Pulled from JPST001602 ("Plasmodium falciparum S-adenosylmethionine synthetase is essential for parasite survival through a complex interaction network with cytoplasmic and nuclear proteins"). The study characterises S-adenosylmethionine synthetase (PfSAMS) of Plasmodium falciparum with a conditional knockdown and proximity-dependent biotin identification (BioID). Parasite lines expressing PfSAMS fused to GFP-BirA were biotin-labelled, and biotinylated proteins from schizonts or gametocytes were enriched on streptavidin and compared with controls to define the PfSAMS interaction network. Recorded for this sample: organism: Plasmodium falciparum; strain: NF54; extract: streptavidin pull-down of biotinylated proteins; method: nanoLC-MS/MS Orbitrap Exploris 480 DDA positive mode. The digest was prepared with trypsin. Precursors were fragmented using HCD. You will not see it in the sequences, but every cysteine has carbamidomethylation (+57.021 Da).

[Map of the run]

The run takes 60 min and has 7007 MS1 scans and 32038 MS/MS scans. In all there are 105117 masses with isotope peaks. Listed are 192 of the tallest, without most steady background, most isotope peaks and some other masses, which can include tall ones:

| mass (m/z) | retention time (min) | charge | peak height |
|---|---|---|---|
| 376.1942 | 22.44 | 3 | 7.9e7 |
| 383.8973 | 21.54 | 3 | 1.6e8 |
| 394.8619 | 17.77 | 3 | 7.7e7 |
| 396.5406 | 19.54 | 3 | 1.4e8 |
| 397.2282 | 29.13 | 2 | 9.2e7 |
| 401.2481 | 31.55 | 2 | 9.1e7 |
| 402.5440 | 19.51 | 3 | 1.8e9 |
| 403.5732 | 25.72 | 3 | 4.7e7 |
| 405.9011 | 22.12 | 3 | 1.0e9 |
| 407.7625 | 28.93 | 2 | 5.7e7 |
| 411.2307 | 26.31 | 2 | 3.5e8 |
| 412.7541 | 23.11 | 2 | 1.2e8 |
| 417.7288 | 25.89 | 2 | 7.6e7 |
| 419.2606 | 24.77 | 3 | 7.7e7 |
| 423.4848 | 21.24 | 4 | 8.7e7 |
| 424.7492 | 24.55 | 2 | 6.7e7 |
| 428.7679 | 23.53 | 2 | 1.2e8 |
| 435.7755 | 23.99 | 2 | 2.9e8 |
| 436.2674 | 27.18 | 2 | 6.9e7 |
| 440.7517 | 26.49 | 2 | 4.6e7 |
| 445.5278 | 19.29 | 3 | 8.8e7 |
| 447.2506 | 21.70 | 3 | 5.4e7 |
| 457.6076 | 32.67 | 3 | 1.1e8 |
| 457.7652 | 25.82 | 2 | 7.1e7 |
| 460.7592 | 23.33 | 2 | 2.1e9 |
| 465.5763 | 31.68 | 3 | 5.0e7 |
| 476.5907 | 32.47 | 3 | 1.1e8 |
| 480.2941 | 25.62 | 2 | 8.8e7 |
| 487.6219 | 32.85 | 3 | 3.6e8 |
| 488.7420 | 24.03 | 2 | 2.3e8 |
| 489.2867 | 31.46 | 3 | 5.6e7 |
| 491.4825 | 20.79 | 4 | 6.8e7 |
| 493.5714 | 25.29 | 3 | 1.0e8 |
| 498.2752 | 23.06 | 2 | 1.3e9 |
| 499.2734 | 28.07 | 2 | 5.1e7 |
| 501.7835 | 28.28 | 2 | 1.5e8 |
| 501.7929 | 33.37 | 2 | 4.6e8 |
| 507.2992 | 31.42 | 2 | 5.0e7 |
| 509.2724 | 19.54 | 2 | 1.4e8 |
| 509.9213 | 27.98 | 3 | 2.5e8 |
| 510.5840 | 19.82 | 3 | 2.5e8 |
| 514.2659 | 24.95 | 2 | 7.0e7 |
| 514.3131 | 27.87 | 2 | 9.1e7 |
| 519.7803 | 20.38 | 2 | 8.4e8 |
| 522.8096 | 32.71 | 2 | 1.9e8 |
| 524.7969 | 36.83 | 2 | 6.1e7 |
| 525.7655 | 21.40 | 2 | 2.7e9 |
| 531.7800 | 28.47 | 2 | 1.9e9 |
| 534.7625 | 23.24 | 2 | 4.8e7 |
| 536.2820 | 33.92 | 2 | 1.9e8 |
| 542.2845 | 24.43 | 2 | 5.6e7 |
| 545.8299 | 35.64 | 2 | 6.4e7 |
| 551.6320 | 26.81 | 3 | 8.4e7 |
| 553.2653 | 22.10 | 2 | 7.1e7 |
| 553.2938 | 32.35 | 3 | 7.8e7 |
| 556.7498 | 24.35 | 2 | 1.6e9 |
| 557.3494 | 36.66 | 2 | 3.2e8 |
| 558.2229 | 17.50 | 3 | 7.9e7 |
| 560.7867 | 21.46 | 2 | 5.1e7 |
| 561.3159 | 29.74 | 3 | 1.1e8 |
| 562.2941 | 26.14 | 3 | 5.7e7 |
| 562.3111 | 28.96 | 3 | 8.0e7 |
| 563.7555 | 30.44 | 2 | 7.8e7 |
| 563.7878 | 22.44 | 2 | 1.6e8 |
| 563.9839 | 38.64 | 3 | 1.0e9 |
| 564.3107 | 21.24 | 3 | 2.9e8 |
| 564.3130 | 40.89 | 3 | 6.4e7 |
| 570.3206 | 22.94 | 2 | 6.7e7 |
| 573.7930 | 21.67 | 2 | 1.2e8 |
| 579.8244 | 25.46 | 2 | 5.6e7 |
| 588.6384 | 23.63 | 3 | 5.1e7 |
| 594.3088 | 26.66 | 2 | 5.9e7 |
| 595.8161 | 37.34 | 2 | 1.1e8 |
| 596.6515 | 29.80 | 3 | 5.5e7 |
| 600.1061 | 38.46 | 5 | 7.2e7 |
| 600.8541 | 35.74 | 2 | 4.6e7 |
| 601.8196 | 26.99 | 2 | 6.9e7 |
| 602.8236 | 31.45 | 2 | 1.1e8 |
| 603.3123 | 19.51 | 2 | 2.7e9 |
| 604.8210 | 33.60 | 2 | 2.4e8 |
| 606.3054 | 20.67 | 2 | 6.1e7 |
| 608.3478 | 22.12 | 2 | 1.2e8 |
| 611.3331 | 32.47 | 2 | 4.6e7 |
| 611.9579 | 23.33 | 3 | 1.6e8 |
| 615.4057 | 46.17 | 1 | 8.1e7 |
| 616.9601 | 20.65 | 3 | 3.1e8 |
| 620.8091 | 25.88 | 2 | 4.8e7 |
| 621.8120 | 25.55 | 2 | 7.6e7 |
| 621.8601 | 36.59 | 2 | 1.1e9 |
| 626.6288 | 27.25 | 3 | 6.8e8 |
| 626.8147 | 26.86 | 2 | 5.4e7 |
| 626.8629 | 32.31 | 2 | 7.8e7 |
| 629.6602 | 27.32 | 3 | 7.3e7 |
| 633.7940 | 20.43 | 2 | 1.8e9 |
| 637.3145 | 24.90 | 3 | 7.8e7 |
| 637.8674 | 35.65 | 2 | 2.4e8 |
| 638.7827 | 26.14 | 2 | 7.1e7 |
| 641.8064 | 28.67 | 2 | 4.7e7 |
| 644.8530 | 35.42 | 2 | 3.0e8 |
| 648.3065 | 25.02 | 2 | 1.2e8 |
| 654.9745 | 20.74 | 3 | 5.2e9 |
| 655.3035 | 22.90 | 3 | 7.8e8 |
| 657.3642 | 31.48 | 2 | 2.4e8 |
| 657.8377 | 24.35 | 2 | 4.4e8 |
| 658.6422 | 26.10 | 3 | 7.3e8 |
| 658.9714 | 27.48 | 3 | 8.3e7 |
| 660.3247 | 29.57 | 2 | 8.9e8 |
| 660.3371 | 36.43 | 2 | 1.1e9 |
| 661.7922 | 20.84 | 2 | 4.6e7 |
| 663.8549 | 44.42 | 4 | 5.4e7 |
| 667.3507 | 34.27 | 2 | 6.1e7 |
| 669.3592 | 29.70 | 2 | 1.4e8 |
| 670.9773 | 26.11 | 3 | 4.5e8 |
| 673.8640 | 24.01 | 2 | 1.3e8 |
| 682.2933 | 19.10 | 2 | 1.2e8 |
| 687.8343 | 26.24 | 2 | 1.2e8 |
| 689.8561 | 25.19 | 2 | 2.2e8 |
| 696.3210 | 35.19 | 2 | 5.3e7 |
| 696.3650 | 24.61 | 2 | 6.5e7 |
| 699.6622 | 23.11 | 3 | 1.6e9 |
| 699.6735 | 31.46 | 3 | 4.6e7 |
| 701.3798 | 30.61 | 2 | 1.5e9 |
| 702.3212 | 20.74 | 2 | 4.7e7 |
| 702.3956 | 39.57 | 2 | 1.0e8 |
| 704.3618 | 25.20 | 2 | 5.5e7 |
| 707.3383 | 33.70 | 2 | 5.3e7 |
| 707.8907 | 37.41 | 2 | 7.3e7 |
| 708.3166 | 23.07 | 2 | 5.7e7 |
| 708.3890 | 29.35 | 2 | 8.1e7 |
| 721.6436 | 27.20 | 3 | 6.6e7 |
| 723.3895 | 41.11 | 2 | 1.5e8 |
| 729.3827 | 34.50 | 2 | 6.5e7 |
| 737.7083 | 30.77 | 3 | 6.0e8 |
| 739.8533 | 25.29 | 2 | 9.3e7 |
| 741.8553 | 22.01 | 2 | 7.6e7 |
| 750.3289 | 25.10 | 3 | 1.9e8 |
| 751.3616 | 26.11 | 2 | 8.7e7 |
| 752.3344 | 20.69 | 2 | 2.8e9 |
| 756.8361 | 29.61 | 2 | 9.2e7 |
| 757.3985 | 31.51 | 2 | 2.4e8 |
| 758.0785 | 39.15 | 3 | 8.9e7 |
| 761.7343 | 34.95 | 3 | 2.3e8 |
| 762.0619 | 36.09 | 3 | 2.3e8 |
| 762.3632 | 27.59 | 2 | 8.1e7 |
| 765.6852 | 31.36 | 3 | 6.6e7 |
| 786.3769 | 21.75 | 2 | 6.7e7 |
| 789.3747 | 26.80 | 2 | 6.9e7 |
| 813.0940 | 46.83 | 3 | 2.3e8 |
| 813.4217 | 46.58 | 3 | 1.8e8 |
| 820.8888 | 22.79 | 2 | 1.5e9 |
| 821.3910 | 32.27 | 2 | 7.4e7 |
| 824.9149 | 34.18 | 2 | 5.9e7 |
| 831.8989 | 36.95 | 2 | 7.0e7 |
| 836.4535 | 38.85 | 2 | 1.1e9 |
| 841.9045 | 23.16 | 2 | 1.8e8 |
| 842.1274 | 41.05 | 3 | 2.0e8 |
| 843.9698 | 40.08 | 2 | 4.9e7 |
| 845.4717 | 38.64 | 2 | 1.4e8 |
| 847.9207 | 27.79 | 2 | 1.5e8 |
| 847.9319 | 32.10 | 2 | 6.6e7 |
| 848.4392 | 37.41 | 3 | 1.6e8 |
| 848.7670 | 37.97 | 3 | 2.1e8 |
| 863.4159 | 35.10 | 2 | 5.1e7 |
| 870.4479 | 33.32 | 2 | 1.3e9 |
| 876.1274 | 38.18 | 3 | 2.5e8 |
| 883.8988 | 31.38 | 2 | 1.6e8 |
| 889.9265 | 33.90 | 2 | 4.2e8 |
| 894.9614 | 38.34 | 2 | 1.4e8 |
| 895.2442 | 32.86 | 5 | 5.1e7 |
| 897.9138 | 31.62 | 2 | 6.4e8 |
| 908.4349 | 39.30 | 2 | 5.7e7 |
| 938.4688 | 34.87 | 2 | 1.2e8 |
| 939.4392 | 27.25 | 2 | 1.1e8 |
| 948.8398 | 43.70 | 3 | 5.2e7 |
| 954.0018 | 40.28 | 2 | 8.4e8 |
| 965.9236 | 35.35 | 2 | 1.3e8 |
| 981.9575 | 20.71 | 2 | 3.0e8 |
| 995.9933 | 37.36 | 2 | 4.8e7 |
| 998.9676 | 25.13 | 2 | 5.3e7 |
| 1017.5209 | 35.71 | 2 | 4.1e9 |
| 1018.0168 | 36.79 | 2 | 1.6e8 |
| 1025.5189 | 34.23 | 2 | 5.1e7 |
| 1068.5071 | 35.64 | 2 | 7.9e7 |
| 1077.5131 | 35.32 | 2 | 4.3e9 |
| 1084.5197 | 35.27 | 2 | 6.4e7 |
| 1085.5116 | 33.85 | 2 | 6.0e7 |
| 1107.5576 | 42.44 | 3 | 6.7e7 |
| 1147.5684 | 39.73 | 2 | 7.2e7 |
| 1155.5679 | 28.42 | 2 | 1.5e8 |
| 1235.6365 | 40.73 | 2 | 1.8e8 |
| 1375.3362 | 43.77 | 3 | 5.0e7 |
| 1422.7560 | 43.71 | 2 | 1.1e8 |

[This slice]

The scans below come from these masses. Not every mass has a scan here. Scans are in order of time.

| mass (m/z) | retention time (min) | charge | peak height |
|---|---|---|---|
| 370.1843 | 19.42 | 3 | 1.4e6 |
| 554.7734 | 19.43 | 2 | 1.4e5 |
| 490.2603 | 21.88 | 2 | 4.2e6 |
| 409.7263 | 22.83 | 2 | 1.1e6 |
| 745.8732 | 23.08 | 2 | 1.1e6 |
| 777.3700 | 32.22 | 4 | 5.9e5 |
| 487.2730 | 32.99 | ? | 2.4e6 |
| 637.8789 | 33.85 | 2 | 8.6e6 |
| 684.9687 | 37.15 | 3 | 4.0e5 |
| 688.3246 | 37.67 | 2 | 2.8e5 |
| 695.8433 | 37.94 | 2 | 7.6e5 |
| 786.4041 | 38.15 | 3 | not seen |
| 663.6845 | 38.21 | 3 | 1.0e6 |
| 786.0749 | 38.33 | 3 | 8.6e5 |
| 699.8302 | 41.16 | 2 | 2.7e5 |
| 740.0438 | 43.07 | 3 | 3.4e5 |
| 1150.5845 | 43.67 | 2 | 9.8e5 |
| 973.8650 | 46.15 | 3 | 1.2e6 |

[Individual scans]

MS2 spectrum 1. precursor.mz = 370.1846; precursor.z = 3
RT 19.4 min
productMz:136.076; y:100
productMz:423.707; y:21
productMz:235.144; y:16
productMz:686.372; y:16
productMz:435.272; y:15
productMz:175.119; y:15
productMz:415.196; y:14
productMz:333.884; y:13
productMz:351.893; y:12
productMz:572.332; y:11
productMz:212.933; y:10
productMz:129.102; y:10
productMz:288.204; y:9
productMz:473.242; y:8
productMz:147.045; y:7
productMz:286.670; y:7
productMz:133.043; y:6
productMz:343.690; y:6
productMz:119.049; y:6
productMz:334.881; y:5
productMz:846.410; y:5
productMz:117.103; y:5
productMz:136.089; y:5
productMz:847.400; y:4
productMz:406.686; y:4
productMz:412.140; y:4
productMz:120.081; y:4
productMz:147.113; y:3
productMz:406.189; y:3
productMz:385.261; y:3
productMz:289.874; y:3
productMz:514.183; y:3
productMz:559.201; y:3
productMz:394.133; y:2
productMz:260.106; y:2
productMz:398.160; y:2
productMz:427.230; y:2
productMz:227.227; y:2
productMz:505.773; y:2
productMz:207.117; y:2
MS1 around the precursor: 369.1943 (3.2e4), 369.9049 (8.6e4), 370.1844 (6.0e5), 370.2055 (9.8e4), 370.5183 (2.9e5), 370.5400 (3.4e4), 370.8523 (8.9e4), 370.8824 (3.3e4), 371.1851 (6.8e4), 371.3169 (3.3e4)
Plausible peptides: {"YVCNHFIR": "secure"}
Fragment matches:
mz,ion
175.119,y1+
288.204,y2+
435.272,y3+
572.332,y4+
286.670,y4++
686.372,y5+
343.690,y5++
846.410,y6+
423.707,y6++
473.242,y7++
415.196,y6-NH3++
235.144,a2+
260.106,int(VC)
412.140,int(CNH)
120.081,imm F
133.043,imm C(cam)
136.076,imm Y

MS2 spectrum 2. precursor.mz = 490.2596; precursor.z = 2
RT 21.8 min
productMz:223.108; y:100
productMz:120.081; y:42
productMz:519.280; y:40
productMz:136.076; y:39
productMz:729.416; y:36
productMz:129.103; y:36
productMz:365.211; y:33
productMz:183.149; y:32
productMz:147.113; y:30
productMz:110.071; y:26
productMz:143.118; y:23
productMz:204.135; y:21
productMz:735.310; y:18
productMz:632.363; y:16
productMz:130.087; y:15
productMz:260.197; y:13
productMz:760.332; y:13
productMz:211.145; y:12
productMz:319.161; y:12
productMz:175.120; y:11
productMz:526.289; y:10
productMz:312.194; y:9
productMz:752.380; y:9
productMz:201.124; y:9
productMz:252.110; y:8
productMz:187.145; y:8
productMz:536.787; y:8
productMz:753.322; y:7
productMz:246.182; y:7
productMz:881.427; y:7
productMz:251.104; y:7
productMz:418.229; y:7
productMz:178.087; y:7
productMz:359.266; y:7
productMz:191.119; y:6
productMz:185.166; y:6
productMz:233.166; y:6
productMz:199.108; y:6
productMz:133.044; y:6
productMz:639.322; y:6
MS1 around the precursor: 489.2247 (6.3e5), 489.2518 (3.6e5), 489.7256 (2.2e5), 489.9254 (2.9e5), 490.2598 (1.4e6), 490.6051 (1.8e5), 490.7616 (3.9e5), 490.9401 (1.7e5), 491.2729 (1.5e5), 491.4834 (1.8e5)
Plausible peptides: {"SYPITVDGK": "secure"}
Fragment matches:
mz,ion
147.113,y1+
204.135,y2+
319.161,y3+
418.229,y4+
519.280,y5+
632.363,y6+
729.416,y7+
365.211,y7++
251.104,b2+
129.103,y1-H2O+
130.087,y1-NH3+
223.108,a2+
183.149,int(PI-CO)
201.124,int(TV)
211.145,int(PI)
312.194,int(PIT)
526.289,int(PITVD)
136.076,imm Y

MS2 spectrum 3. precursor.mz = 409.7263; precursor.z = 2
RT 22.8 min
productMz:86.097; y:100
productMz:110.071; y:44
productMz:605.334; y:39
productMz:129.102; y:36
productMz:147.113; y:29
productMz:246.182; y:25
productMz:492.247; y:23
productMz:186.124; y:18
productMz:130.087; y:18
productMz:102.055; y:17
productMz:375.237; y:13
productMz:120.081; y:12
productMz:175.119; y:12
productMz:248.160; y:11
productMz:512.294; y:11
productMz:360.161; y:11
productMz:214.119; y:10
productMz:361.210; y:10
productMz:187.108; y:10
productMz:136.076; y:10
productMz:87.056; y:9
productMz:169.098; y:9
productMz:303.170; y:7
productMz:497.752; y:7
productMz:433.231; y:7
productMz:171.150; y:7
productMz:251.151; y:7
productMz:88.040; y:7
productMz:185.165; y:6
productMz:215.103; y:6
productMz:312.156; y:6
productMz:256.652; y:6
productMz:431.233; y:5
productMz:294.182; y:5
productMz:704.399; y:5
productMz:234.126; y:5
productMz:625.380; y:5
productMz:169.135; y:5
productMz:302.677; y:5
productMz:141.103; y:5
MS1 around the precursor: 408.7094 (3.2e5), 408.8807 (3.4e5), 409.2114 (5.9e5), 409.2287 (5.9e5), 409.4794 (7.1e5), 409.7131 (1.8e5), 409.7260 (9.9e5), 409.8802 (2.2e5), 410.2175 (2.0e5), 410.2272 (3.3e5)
Plausible peptides: {"GGVIMDVK": "secure"}
Fragment matches:
mz,ion
147.113,y1+
246.182,y2+
361.210,y3+
492.247,y4+
605.334,y5+
303.170,y5++
704.399,y6+
214.119,b3+
129.102,y1-H2O+
130.087,y1-NH3+
87.056,a2+
186.124,a3+
187.108,int(DV-CO)
215.103,int(DV)
360.161,int(IMD)
86.097,imm L/I
88.040,imm D

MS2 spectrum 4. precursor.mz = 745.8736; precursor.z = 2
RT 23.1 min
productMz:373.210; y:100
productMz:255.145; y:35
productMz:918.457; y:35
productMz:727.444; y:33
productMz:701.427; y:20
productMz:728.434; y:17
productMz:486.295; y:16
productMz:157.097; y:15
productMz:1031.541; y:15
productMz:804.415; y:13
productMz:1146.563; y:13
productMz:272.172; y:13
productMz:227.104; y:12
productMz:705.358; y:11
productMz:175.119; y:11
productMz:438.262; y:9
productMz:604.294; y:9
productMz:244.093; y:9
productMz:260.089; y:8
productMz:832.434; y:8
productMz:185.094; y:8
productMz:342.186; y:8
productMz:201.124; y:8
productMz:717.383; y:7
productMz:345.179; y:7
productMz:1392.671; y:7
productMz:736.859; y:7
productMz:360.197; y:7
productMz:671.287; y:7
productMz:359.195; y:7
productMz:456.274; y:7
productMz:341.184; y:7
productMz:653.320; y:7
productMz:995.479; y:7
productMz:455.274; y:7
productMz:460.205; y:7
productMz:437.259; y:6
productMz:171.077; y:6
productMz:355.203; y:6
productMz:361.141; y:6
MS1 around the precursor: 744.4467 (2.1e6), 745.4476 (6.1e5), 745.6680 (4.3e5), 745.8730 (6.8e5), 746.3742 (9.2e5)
Plausible peptides: {"VGSTDINSLNDEVK": "secure"}
Fragment matches:
mz,ion
604.294,y5+
717.383,y6+
804.415,y7+
918.457,y8+
1031.541,y9+
1146.563,y10+
157.097,b2+
345.179,b4+
460.205,b5+
736.859,prec-H2O++

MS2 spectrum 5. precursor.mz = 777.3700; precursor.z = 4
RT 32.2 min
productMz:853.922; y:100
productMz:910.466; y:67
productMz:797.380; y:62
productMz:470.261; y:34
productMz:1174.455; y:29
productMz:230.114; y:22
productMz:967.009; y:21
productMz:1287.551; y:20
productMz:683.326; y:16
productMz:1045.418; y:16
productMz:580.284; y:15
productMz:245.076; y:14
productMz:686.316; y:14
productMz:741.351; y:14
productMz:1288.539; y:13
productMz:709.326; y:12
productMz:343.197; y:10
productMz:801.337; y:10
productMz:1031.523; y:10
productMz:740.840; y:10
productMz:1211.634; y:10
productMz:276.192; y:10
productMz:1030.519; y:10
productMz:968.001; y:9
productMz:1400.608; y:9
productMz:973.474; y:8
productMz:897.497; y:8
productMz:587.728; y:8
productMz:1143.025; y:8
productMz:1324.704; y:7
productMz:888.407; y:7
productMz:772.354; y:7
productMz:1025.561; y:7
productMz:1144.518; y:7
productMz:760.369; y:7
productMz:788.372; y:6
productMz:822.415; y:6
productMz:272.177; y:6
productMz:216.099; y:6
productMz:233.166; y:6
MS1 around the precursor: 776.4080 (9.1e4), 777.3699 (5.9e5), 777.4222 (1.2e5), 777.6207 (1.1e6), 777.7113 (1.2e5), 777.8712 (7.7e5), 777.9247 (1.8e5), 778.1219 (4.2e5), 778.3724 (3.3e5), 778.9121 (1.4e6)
Plausible peptides: {"KNNDDVDEDELLIIDREEELEQNYR": "secure"}
Fragment matches:
mz,ion
580.284,y4+
709.326,y5+
822.415,y6+
683.326,y10++
740.840,y11++
797.380,y12++
853.922,y13++
910.466,y14++
967.009,y15++
1031.523,y16++
686.316,b6+
801.337,b7+
1045.418,b9+
1174.455,b10+
587.728,b10++
1287.551,b11+
1400.608,b12+
1143.025,b19++
788.372,y12-H2O++
245.076,int(DE)

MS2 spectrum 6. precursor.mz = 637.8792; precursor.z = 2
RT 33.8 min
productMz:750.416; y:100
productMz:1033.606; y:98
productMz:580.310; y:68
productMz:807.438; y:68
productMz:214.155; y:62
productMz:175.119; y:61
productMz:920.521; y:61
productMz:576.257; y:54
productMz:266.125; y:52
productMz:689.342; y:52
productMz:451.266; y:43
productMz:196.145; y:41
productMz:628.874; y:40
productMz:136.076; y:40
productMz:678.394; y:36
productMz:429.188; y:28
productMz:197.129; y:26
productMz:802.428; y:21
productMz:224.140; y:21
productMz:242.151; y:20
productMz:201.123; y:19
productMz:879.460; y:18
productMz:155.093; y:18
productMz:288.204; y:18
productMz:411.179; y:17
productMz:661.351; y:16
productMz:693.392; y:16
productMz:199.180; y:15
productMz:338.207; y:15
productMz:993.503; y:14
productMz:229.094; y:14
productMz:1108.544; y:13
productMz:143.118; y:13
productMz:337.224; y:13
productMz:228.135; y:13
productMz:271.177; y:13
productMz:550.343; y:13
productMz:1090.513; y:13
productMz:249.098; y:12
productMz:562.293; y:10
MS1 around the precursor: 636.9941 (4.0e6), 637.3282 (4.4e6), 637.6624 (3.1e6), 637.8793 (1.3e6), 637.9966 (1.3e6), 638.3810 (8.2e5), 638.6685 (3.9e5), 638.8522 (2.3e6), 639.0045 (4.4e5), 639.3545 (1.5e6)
Plausible peptides: {"QILLEQVYIR": "secure"}
Fragment matches:
mz,ion
175.119,y1+
288.204,y2+
451.266,y3+
678.394,y5+
807.438,y6+
920.521,y7+
1033.606,y8+
242.151,b2+
271.177,y2-NH3+
224.140,b2-H2O+
337.224,b3-H2O+
338.207,b3-NH3+
214.155,a2+
628.874,prec-H2O++
228.135,int(QV)
136.076,imm Y
Likely co-fragmented peptide: HQYFILNNEGIEYLR/3 at m/z 636.99, with b2+ 266.125, b3+ 429.188, b4+ 576.257, y4+ 580.310, b5+ 689.342, y5+ 693.392, y6+ 750.416, b6+ 802.428, y7+ 879.460, y8+ 993.503

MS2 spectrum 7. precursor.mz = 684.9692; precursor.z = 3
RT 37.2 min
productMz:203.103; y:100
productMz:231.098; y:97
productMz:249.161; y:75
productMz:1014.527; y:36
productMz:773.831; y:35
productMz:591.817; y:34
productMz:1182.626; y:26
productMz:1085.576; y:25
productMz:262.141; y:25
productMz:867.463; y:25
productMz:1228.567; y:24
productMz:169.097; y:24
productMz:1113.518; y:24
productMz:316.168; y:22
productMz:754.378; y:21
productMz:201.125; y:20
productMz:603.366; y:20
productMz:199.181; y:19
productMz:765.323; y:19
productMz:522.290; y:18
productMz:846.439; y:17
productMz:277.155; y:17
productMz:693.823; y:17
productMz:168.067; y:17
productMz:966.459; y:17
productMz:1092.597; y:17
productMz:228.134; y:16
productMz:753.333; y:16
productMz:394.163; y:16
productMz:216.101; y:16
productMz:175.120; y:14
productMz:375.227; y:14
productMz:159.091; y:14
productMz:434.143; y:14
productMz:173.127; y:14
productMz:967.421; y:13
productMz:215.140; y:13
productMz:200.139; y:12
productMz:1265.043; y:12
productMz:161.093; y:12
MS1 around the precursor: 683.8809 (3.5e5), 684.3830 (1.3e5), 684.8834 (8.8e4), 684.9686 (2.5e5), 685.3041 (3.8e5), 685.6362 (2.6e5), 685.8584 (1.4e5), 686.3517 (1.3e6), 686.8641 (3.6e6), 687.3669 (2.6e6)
Plausible peptides: {"TEYICGTDFFCHFIDK": "secure"}
Fragment matches:
mz,ion
262.141,y2+
375.227,y3+
522.290,y4+
966.459,y7+
1113.518,y8+
1228.567,y9+
693.823,y11++
773.831,y12++
231.098,b2+
394.163,b3+
765.323,y12-NH3++
967.421,y15-H2O++
203.103,a2+
249.161,int(YI-CO)
277.155,int(YI)

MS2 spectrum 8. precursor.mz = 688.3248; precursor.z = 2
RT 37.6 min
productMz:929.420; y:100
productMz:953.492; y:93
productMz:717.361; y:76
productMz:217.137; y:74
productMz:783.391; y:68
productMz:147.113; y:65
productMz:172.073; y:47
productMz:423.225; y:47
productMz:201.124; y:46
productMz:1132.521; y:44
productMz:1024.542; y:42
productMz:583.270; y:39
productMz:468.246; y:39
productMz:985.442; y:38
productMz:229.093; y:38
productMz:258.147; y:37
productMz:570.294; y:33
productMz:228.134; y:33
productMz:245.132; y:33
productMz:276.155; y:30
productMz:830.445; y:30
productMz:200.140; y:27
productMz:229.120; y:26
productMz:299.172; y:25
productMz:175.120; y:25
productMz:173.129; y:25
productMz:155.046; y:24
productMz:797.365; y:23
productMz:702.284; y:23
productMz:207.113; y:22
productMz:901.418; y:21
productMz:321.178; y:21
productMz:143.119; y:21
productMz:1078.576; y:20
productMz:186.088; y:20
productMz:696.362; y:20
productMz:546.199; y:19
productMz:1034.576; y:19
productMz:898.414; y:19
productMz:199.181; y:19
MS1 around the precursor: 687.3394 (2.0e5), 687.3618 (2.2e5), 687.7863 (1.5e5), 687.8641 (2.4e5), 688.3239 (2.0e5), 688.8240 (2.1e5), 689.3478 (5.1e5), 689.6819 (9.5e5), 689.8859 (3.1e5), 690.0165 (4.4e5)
Plausible peptides: {"GNENMIFFFEK": "secure"}
Fragment matches:
mz,ion
147.113,y1+
276.155,y2+
423.225,y3+
570.294,y4+
717.361,y5+
830.445,y6+
172.073,b2+
546.199,b5+
258.147,y2-H2O+
155.046,b2-NH3+

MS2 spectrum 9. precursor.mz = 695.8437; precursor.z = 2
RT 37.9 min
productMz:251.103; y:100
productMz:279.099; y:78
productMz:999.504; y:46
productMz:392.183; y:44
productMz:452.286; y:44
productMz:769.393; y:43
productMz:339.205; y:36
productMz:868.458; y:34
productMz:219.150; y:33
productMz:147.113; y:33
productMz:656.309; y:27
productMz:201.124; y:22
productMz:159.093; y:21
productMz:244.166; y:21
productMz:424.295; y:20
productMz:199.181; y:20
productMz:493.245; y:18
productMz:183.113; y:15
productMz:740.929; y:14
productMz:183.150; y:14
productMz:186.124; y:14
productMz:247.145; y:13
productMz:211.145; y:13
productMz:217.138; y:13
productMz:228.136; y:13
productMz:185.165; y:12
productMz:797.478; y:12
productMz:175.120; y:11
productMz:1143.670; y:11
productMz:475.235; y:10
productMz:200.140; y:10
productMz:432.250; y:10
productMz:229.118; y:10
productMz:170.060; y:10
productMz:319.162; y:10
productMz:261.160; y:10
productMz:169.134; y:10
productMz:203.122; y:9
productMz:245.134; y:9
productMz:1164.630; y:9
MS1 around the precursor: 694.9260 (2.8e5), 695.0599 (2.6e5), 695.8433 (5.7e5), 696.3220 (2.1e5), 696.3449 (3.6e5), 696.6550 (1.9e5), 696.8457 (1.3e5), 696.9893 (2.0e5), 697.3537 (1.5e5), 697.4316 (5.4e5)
Plausible peptides: {"DYIMVLYNTMK": "secure"}
Fragment matches:
mz,ion
147.113,y1+
493.245,y4+
656.309,y5+
769.393,y6+
868.458,y7+
999.504,y8+
279.099,b2+
392.183,b3+
475.235,y4-H2O+
251.103,a2+
217.138,int(IM-CO)
245.134,int(IM)

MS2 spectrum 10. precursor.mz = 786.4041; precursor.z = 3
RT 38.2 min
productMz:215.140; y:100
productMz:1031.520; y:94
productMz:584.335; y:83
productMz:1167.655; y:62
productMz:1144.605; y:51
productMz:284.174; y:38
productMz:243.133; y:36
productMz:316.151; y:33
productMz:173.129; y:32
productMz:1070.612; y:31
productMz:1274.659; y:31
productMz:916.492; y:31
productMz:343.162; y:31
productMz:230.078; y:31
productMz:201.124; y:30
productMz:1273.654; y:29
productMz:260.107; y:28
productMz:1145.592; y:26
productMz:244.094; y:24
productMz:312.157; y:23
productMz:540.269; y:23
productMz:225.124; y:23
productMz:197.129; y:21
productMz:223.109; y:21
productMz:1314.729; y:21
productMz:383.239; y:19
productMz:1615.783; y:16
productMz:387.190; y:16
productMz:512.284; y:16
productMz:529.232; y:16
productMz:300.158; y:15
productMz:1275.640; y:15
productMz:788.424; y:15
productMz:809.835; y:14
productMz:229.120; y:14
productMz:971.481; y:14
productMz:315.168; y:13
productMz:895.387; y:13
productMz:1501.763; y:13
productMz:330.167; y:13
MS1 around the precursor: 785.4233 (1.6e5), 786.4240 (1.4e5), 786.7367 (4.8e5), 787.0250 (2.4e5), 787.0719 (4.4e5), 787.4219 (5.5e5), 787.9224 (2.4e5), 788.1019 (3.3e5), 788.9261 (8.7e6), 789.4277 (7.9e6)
Plausible peptides: {"ELSLDAINDIELN[+0.9840]GAYIEVHK": "secure"}
Fragment matches:
mz,ion
284.174,y2+
383.239,y3+
512.284,y4+
788.424,y6+
916.492,y8+
1031.520,y9+
1144.605,y10+
1273.654,y11+
1501.763,y13+
1615.783,y14+
243.133,b2+
330.167,b3+
971.481,b9+
225.124,b2-H2O+
312.157,b3-H2O+
540.269,b5-H2O+
215.140,a2+
173.129,int(LS-CO)
201.124,int(LS)
229.120,int(LD)
230.078,int(ND)
244.094,int(N[+0.9840]GA)
300.158,int(LDA)
316.151,int(SLD)
343.162,int(IND)
387.190,int(SLDA)
1274.659,y11+ M+1

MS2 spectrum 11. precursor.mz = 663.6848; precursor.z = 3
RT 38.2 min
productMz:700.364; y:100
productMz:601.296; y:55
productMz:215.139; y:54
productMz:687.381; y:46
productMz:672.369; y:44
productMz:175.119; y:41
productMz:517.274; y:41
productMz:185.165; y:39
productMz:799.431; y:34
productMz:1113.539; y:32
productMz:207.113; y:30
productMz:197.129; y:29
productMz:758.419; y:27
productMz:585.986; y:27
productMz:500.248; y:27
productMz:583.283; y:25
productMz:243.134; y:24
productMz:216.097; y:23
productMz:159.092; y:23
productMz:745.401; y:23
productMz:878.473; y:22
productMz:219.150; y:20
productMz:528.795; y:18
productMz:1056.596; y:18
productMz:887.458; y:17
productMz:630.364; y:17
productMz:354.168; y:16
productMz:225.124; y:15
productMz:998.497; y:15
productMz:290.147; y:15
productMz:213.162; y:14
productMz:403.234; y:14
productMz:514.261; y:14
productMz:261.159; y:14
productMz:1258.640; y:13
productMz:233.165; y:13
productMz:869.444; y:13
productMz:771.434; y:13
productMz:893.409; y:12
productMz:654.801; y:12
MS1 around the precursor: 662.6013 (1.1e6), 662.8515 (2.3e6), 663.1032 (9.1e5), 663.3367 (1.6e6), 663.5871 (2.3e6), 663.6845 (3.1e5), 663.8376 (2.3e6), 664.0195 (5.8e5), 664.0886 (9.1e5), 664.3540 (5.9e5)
Plausible peptides: {"ELELFVDSPTISLHNFK": "probable"}
Fragment matches:
mz,ion
745.401,y6+
1056.596,y9+
528.795,y9++
1258.640,y11+
243.134,b2+
225.124,b2-H2O+
354.168,b3-H2O+
1113.539,b10-H2O+
215.139,a2+

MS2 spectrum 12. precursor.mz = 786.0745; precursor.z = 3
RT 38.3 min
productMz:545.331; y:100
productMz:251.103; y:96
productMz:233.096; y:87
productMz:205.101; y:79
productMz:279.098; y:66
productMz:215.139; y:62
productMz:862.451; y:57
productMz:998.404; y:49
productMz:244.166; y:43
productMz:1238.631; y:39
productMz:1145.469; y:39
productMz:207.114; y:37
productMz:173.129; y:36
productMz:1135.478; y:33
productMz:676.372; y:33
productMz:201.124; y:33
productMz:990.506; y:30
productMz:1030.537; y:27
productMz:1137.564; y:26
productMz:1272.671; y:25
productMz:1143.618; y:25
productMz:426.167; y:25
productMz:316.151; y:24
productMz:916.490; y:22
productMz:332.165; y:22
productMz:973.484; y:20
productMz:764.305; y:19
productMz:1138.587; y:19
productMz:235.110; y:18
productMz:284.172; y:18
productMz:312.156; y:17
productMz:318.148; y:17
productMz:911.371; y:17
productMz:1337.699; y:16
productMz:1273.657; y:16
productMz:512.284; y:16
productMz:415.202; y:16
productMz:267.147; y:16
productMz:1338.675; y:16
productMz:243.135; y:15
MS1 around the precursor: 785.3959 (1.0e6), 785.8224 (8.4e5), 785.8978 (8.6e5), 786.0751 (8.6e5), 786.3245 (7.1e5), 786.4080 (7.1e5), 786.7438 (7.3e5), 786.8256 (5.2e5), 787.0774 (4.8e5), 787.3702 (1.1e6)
Compared with scan 10, this peptide measures about 0.99 Da lighter. Recurring here: that scan's b2+, y2+, y4+ and y8+. Moved by the same mass: scan 10's y9+ to 1030.537, y10+ to 1143.618, y11+ to 1272.671.
Plausible peptides: {"ELSLDAINDIELNGAYIEVHK": "probable"}
Fragment matches:
mz,ion
284.172,y2+
512.284,y4+
916.490,y8+
1030.537,y9+
1143.618,y10+
1272.671,y11+
243.135,b2+
267.147,y2-NH3+
312.156,b3-H2O+
215.139,a2+
Likely co-fragmented peptide: TMVTFQWMPSTIK/2 at m/z 785.40, with b2+ 233.096, b3+ 332.165, y5+ 545.331, y6+ 676.372, y7+ 862.451, y8+ 990.506, y10+ 1238.631, y11+ 1337.699

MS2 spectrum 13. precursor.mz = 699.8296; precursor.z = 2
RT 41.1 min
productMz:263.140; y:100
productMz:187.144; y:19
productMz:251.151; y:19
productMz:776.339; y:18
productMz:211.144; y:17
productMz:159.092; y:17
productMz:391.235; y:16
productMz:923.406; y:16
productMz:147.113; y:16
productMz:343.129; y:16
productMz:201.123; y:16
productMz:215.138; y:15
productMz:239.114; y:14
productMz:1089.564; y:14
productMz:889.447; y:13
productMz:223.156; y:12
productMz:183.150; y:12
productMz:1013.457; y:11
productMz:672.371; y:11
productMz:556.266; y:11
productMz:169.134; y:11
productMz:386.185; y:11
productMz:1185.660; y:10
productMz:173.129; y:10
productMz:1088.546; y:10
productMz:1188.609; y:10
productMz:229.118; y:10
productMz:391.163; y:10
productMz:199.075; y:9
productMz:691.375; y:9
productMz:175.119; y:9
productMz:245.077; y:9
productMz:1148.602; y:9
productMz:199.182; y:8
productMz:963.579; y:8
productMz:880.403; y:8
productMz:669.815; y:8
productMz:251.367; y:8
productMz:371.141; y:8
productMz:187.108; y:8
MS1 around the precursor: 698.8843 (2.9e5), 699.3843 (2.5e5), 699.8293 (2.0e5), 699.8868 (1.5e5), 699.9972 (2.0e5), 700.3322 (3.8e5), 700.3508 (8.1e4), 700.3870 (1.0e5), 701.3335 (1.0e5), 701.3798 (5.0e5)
Plausible peptides: {"THFENFFVNPF": "secure"}
Fragment matches:
mz,ion
263.140,y2+
239.114,b2+
386.185,b3+
776.339,b6+
923.406,b7+
391.163,int(FEN)

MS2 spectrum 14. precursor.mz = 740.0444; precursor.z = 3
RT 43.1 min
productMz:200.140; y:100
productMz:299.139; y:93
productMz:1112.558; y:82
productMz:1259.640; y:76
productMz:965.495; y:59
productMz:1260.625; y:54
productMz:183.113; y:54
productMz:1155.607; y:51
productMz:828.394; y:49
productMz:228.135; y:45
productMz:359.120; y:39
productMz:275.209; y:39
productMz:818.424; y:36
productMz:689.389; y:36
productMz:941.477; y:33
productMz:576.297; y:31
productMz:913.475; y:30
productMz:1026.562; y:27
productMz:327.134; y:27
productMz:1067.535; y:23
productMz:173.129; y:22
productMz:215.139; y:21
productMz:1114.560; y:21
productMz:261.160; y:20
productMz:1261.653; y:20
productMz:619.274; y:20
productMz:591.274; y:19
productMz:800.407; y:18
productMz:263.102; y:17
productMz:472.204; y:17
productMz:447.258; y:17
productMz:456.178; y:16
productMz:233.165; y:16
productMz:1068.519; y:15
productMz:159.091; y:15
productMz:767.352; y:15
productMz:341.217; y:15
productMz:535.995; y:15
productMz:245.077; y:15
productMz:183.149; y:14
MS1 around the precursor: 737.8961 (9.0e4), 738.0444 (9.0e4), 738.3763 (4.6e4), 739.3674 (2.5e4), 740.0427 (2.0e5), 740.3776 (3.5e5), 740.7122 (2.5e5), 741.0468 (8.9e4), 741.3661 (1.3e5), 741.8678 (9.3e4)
Plausible peptides: {"QVLFDENIFFFEIEGDKK": "secure"}
Fragment matches:
mz,ion
275.209,y2+
447.258,y4+
576.297,y5+
689.389,y6+
818.424,y7+
965.495,y8+
1112.558,y9+
1259.640,y10+
228.135,b2+
341.217,b3+
800.407,y7-H2O+
828.394,b7-H2O+
941.477,b8-H2O+
200.140,a2+
233.165,int(LF-CO)
245.077,int(DE)
261.160,int(LF)
263.102,int(FD)
359.120,int(DEN)
472.204,int(DENI)

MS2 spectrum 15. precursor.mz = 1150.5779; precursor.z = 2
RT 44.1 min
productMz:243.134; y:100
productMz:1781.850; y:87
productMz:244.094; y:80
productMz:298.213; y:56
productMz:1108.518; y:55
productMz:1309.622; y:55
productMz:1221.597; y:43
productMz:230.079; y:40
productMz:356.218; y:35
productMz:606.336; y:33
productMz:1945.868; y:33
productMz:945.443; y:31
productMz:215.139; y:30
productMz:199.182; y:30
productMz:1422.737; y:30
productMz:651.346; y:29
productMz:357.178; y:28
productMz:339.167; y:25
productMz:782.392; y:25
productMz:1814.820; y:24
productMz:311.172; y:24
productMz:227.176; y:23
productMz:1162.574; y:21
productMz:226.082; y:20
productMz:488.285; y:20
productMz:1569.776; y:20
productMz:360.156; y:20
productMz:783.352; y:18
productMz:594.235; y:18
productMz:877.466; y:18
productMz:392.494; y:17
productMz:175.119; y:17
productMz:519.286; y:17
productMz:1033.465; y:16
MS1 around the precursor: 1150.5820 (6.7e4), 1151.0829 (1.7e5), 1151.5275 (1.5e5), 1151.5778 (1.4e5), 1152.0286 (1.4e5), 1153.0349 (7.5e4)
Plausible peptides: {"LEIYPDFIFNNNN[+0.9840]VGFINR": "outside chance", "LEIYPDFIFNNN[+0.9840]NVGFINR": "outside chance", "LEIYPDFIFNN[+0.9840]NNVGFINR": "outside chance", "LEIYPDFIFN[+0.9840]NNNVGFINR": "outside chance"}
Localization is not certain.
Fragment matches, taking the likeliest candidate:
mz,ion
175.119,y1+
606.336,y5+
1162.574,y10+
1309.622,y11+
1422.737,y12+
1569.776,y13+
1781.850,y15+
243.134,b2+
356.218,b3+
519.286,b4+
215.139,a2+
360.156,int(PDF)

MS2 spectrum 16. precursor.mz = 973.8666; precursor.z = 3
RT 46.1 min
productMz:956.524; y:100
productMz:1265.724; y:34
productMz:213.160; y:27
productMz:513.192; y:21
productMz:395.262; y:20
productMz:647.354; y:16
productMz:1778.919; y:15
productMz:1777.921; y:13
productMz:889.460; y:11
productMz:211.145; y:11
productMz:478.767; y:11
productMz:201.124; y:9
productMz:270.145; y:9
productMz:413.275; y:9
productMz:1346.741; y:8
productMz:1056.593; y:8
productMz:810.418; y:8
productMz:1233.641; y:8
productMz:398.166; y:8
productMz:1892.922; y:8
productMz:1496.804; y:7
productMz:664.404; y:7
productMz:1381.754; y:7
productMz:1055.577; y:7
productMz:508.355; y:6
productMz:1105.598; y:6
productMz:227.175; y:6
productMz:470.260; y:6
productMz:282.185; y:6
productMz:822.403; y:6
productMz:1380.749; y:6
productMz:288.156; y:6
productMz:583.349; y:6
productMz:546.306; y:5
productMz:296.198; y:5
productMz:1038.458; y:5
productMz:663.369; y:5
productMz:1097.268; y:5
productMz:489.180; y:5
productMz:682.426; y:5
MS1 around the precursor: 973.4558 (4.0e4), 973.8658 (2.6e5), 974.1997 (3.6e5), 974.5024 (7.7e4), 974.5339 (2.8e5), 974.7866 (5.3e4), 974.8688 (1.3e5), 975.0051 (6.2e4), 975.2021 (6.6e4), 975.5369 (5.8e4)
Plausible peptides: {"VLLSISSLLTDPNADDPLVPEIAHVYK": "probable"}
Fragment matches:
mz,ion
546.306,y4+
956.524,y8+
478.767,y8++
1055.577,y9+
1265.724,y11+
1380.749,y12+
1777.921,y16+
889.460,y16++
1892.922,y17+
213.160,b2+
413.275,b4+
395.262,b4-H2O+
508.355,b5-H2O+
682.426,b7-H2O+
201.124,int(LS)
211.145,int(PL)
227.175,int(LL)
270.145,int(SIS-H2O)
288.156,int(SIS)
398.166,int(DPNA)
513.192,int(PNADD)
647.354,int(PEIAHV)
1381.754,y12+ M+1
1778.919,y16+ M+1

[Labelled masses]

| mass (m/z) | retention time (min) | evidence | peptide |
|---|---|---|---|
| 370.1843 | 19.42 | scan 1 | YVCNHFIR |
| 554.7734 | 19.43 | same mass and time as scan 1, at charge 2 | YVCNHFIR |
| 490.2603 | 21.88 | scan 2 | SYPITVDGK |
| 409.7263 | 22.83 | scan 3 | GGVIMDVK |
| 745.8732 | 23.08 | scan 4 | VGSTDINSLNDEVK |
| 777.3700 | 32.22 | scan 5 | KNNDDVDEDELLIIDREEELEQNYR |
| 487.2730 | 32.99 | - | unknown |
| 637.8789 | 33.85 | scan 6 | QILLEQVYIR |
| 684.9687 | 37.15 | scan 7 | TEYICGTDFFCHFIDK |
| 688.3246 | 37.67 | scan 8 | GNENMIFFFEK |
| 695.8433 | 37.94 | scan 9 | DYIMVLYNTMK |
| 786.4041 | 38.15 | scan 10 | ELSLDAINDIELN[+0.9840]GAYIEVHK |
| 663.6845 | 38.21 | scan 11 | ELELFVDSPTISLHNFK |
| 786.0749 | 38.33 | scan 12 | ELSLDAINDIELNGAYIEVHK |
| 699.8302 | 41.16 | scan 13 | THFENFFVNPF |
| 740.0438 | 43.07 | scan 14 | QVLFDENIFFFEIEGDKK |
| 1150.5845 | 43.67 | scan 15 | LEIYPDFIFNNNN[+0.9840]VGFINR (site uncertain) |
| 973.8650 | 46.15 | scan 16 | VLLSISSLLTDPNADDPLVPEIAHVYK |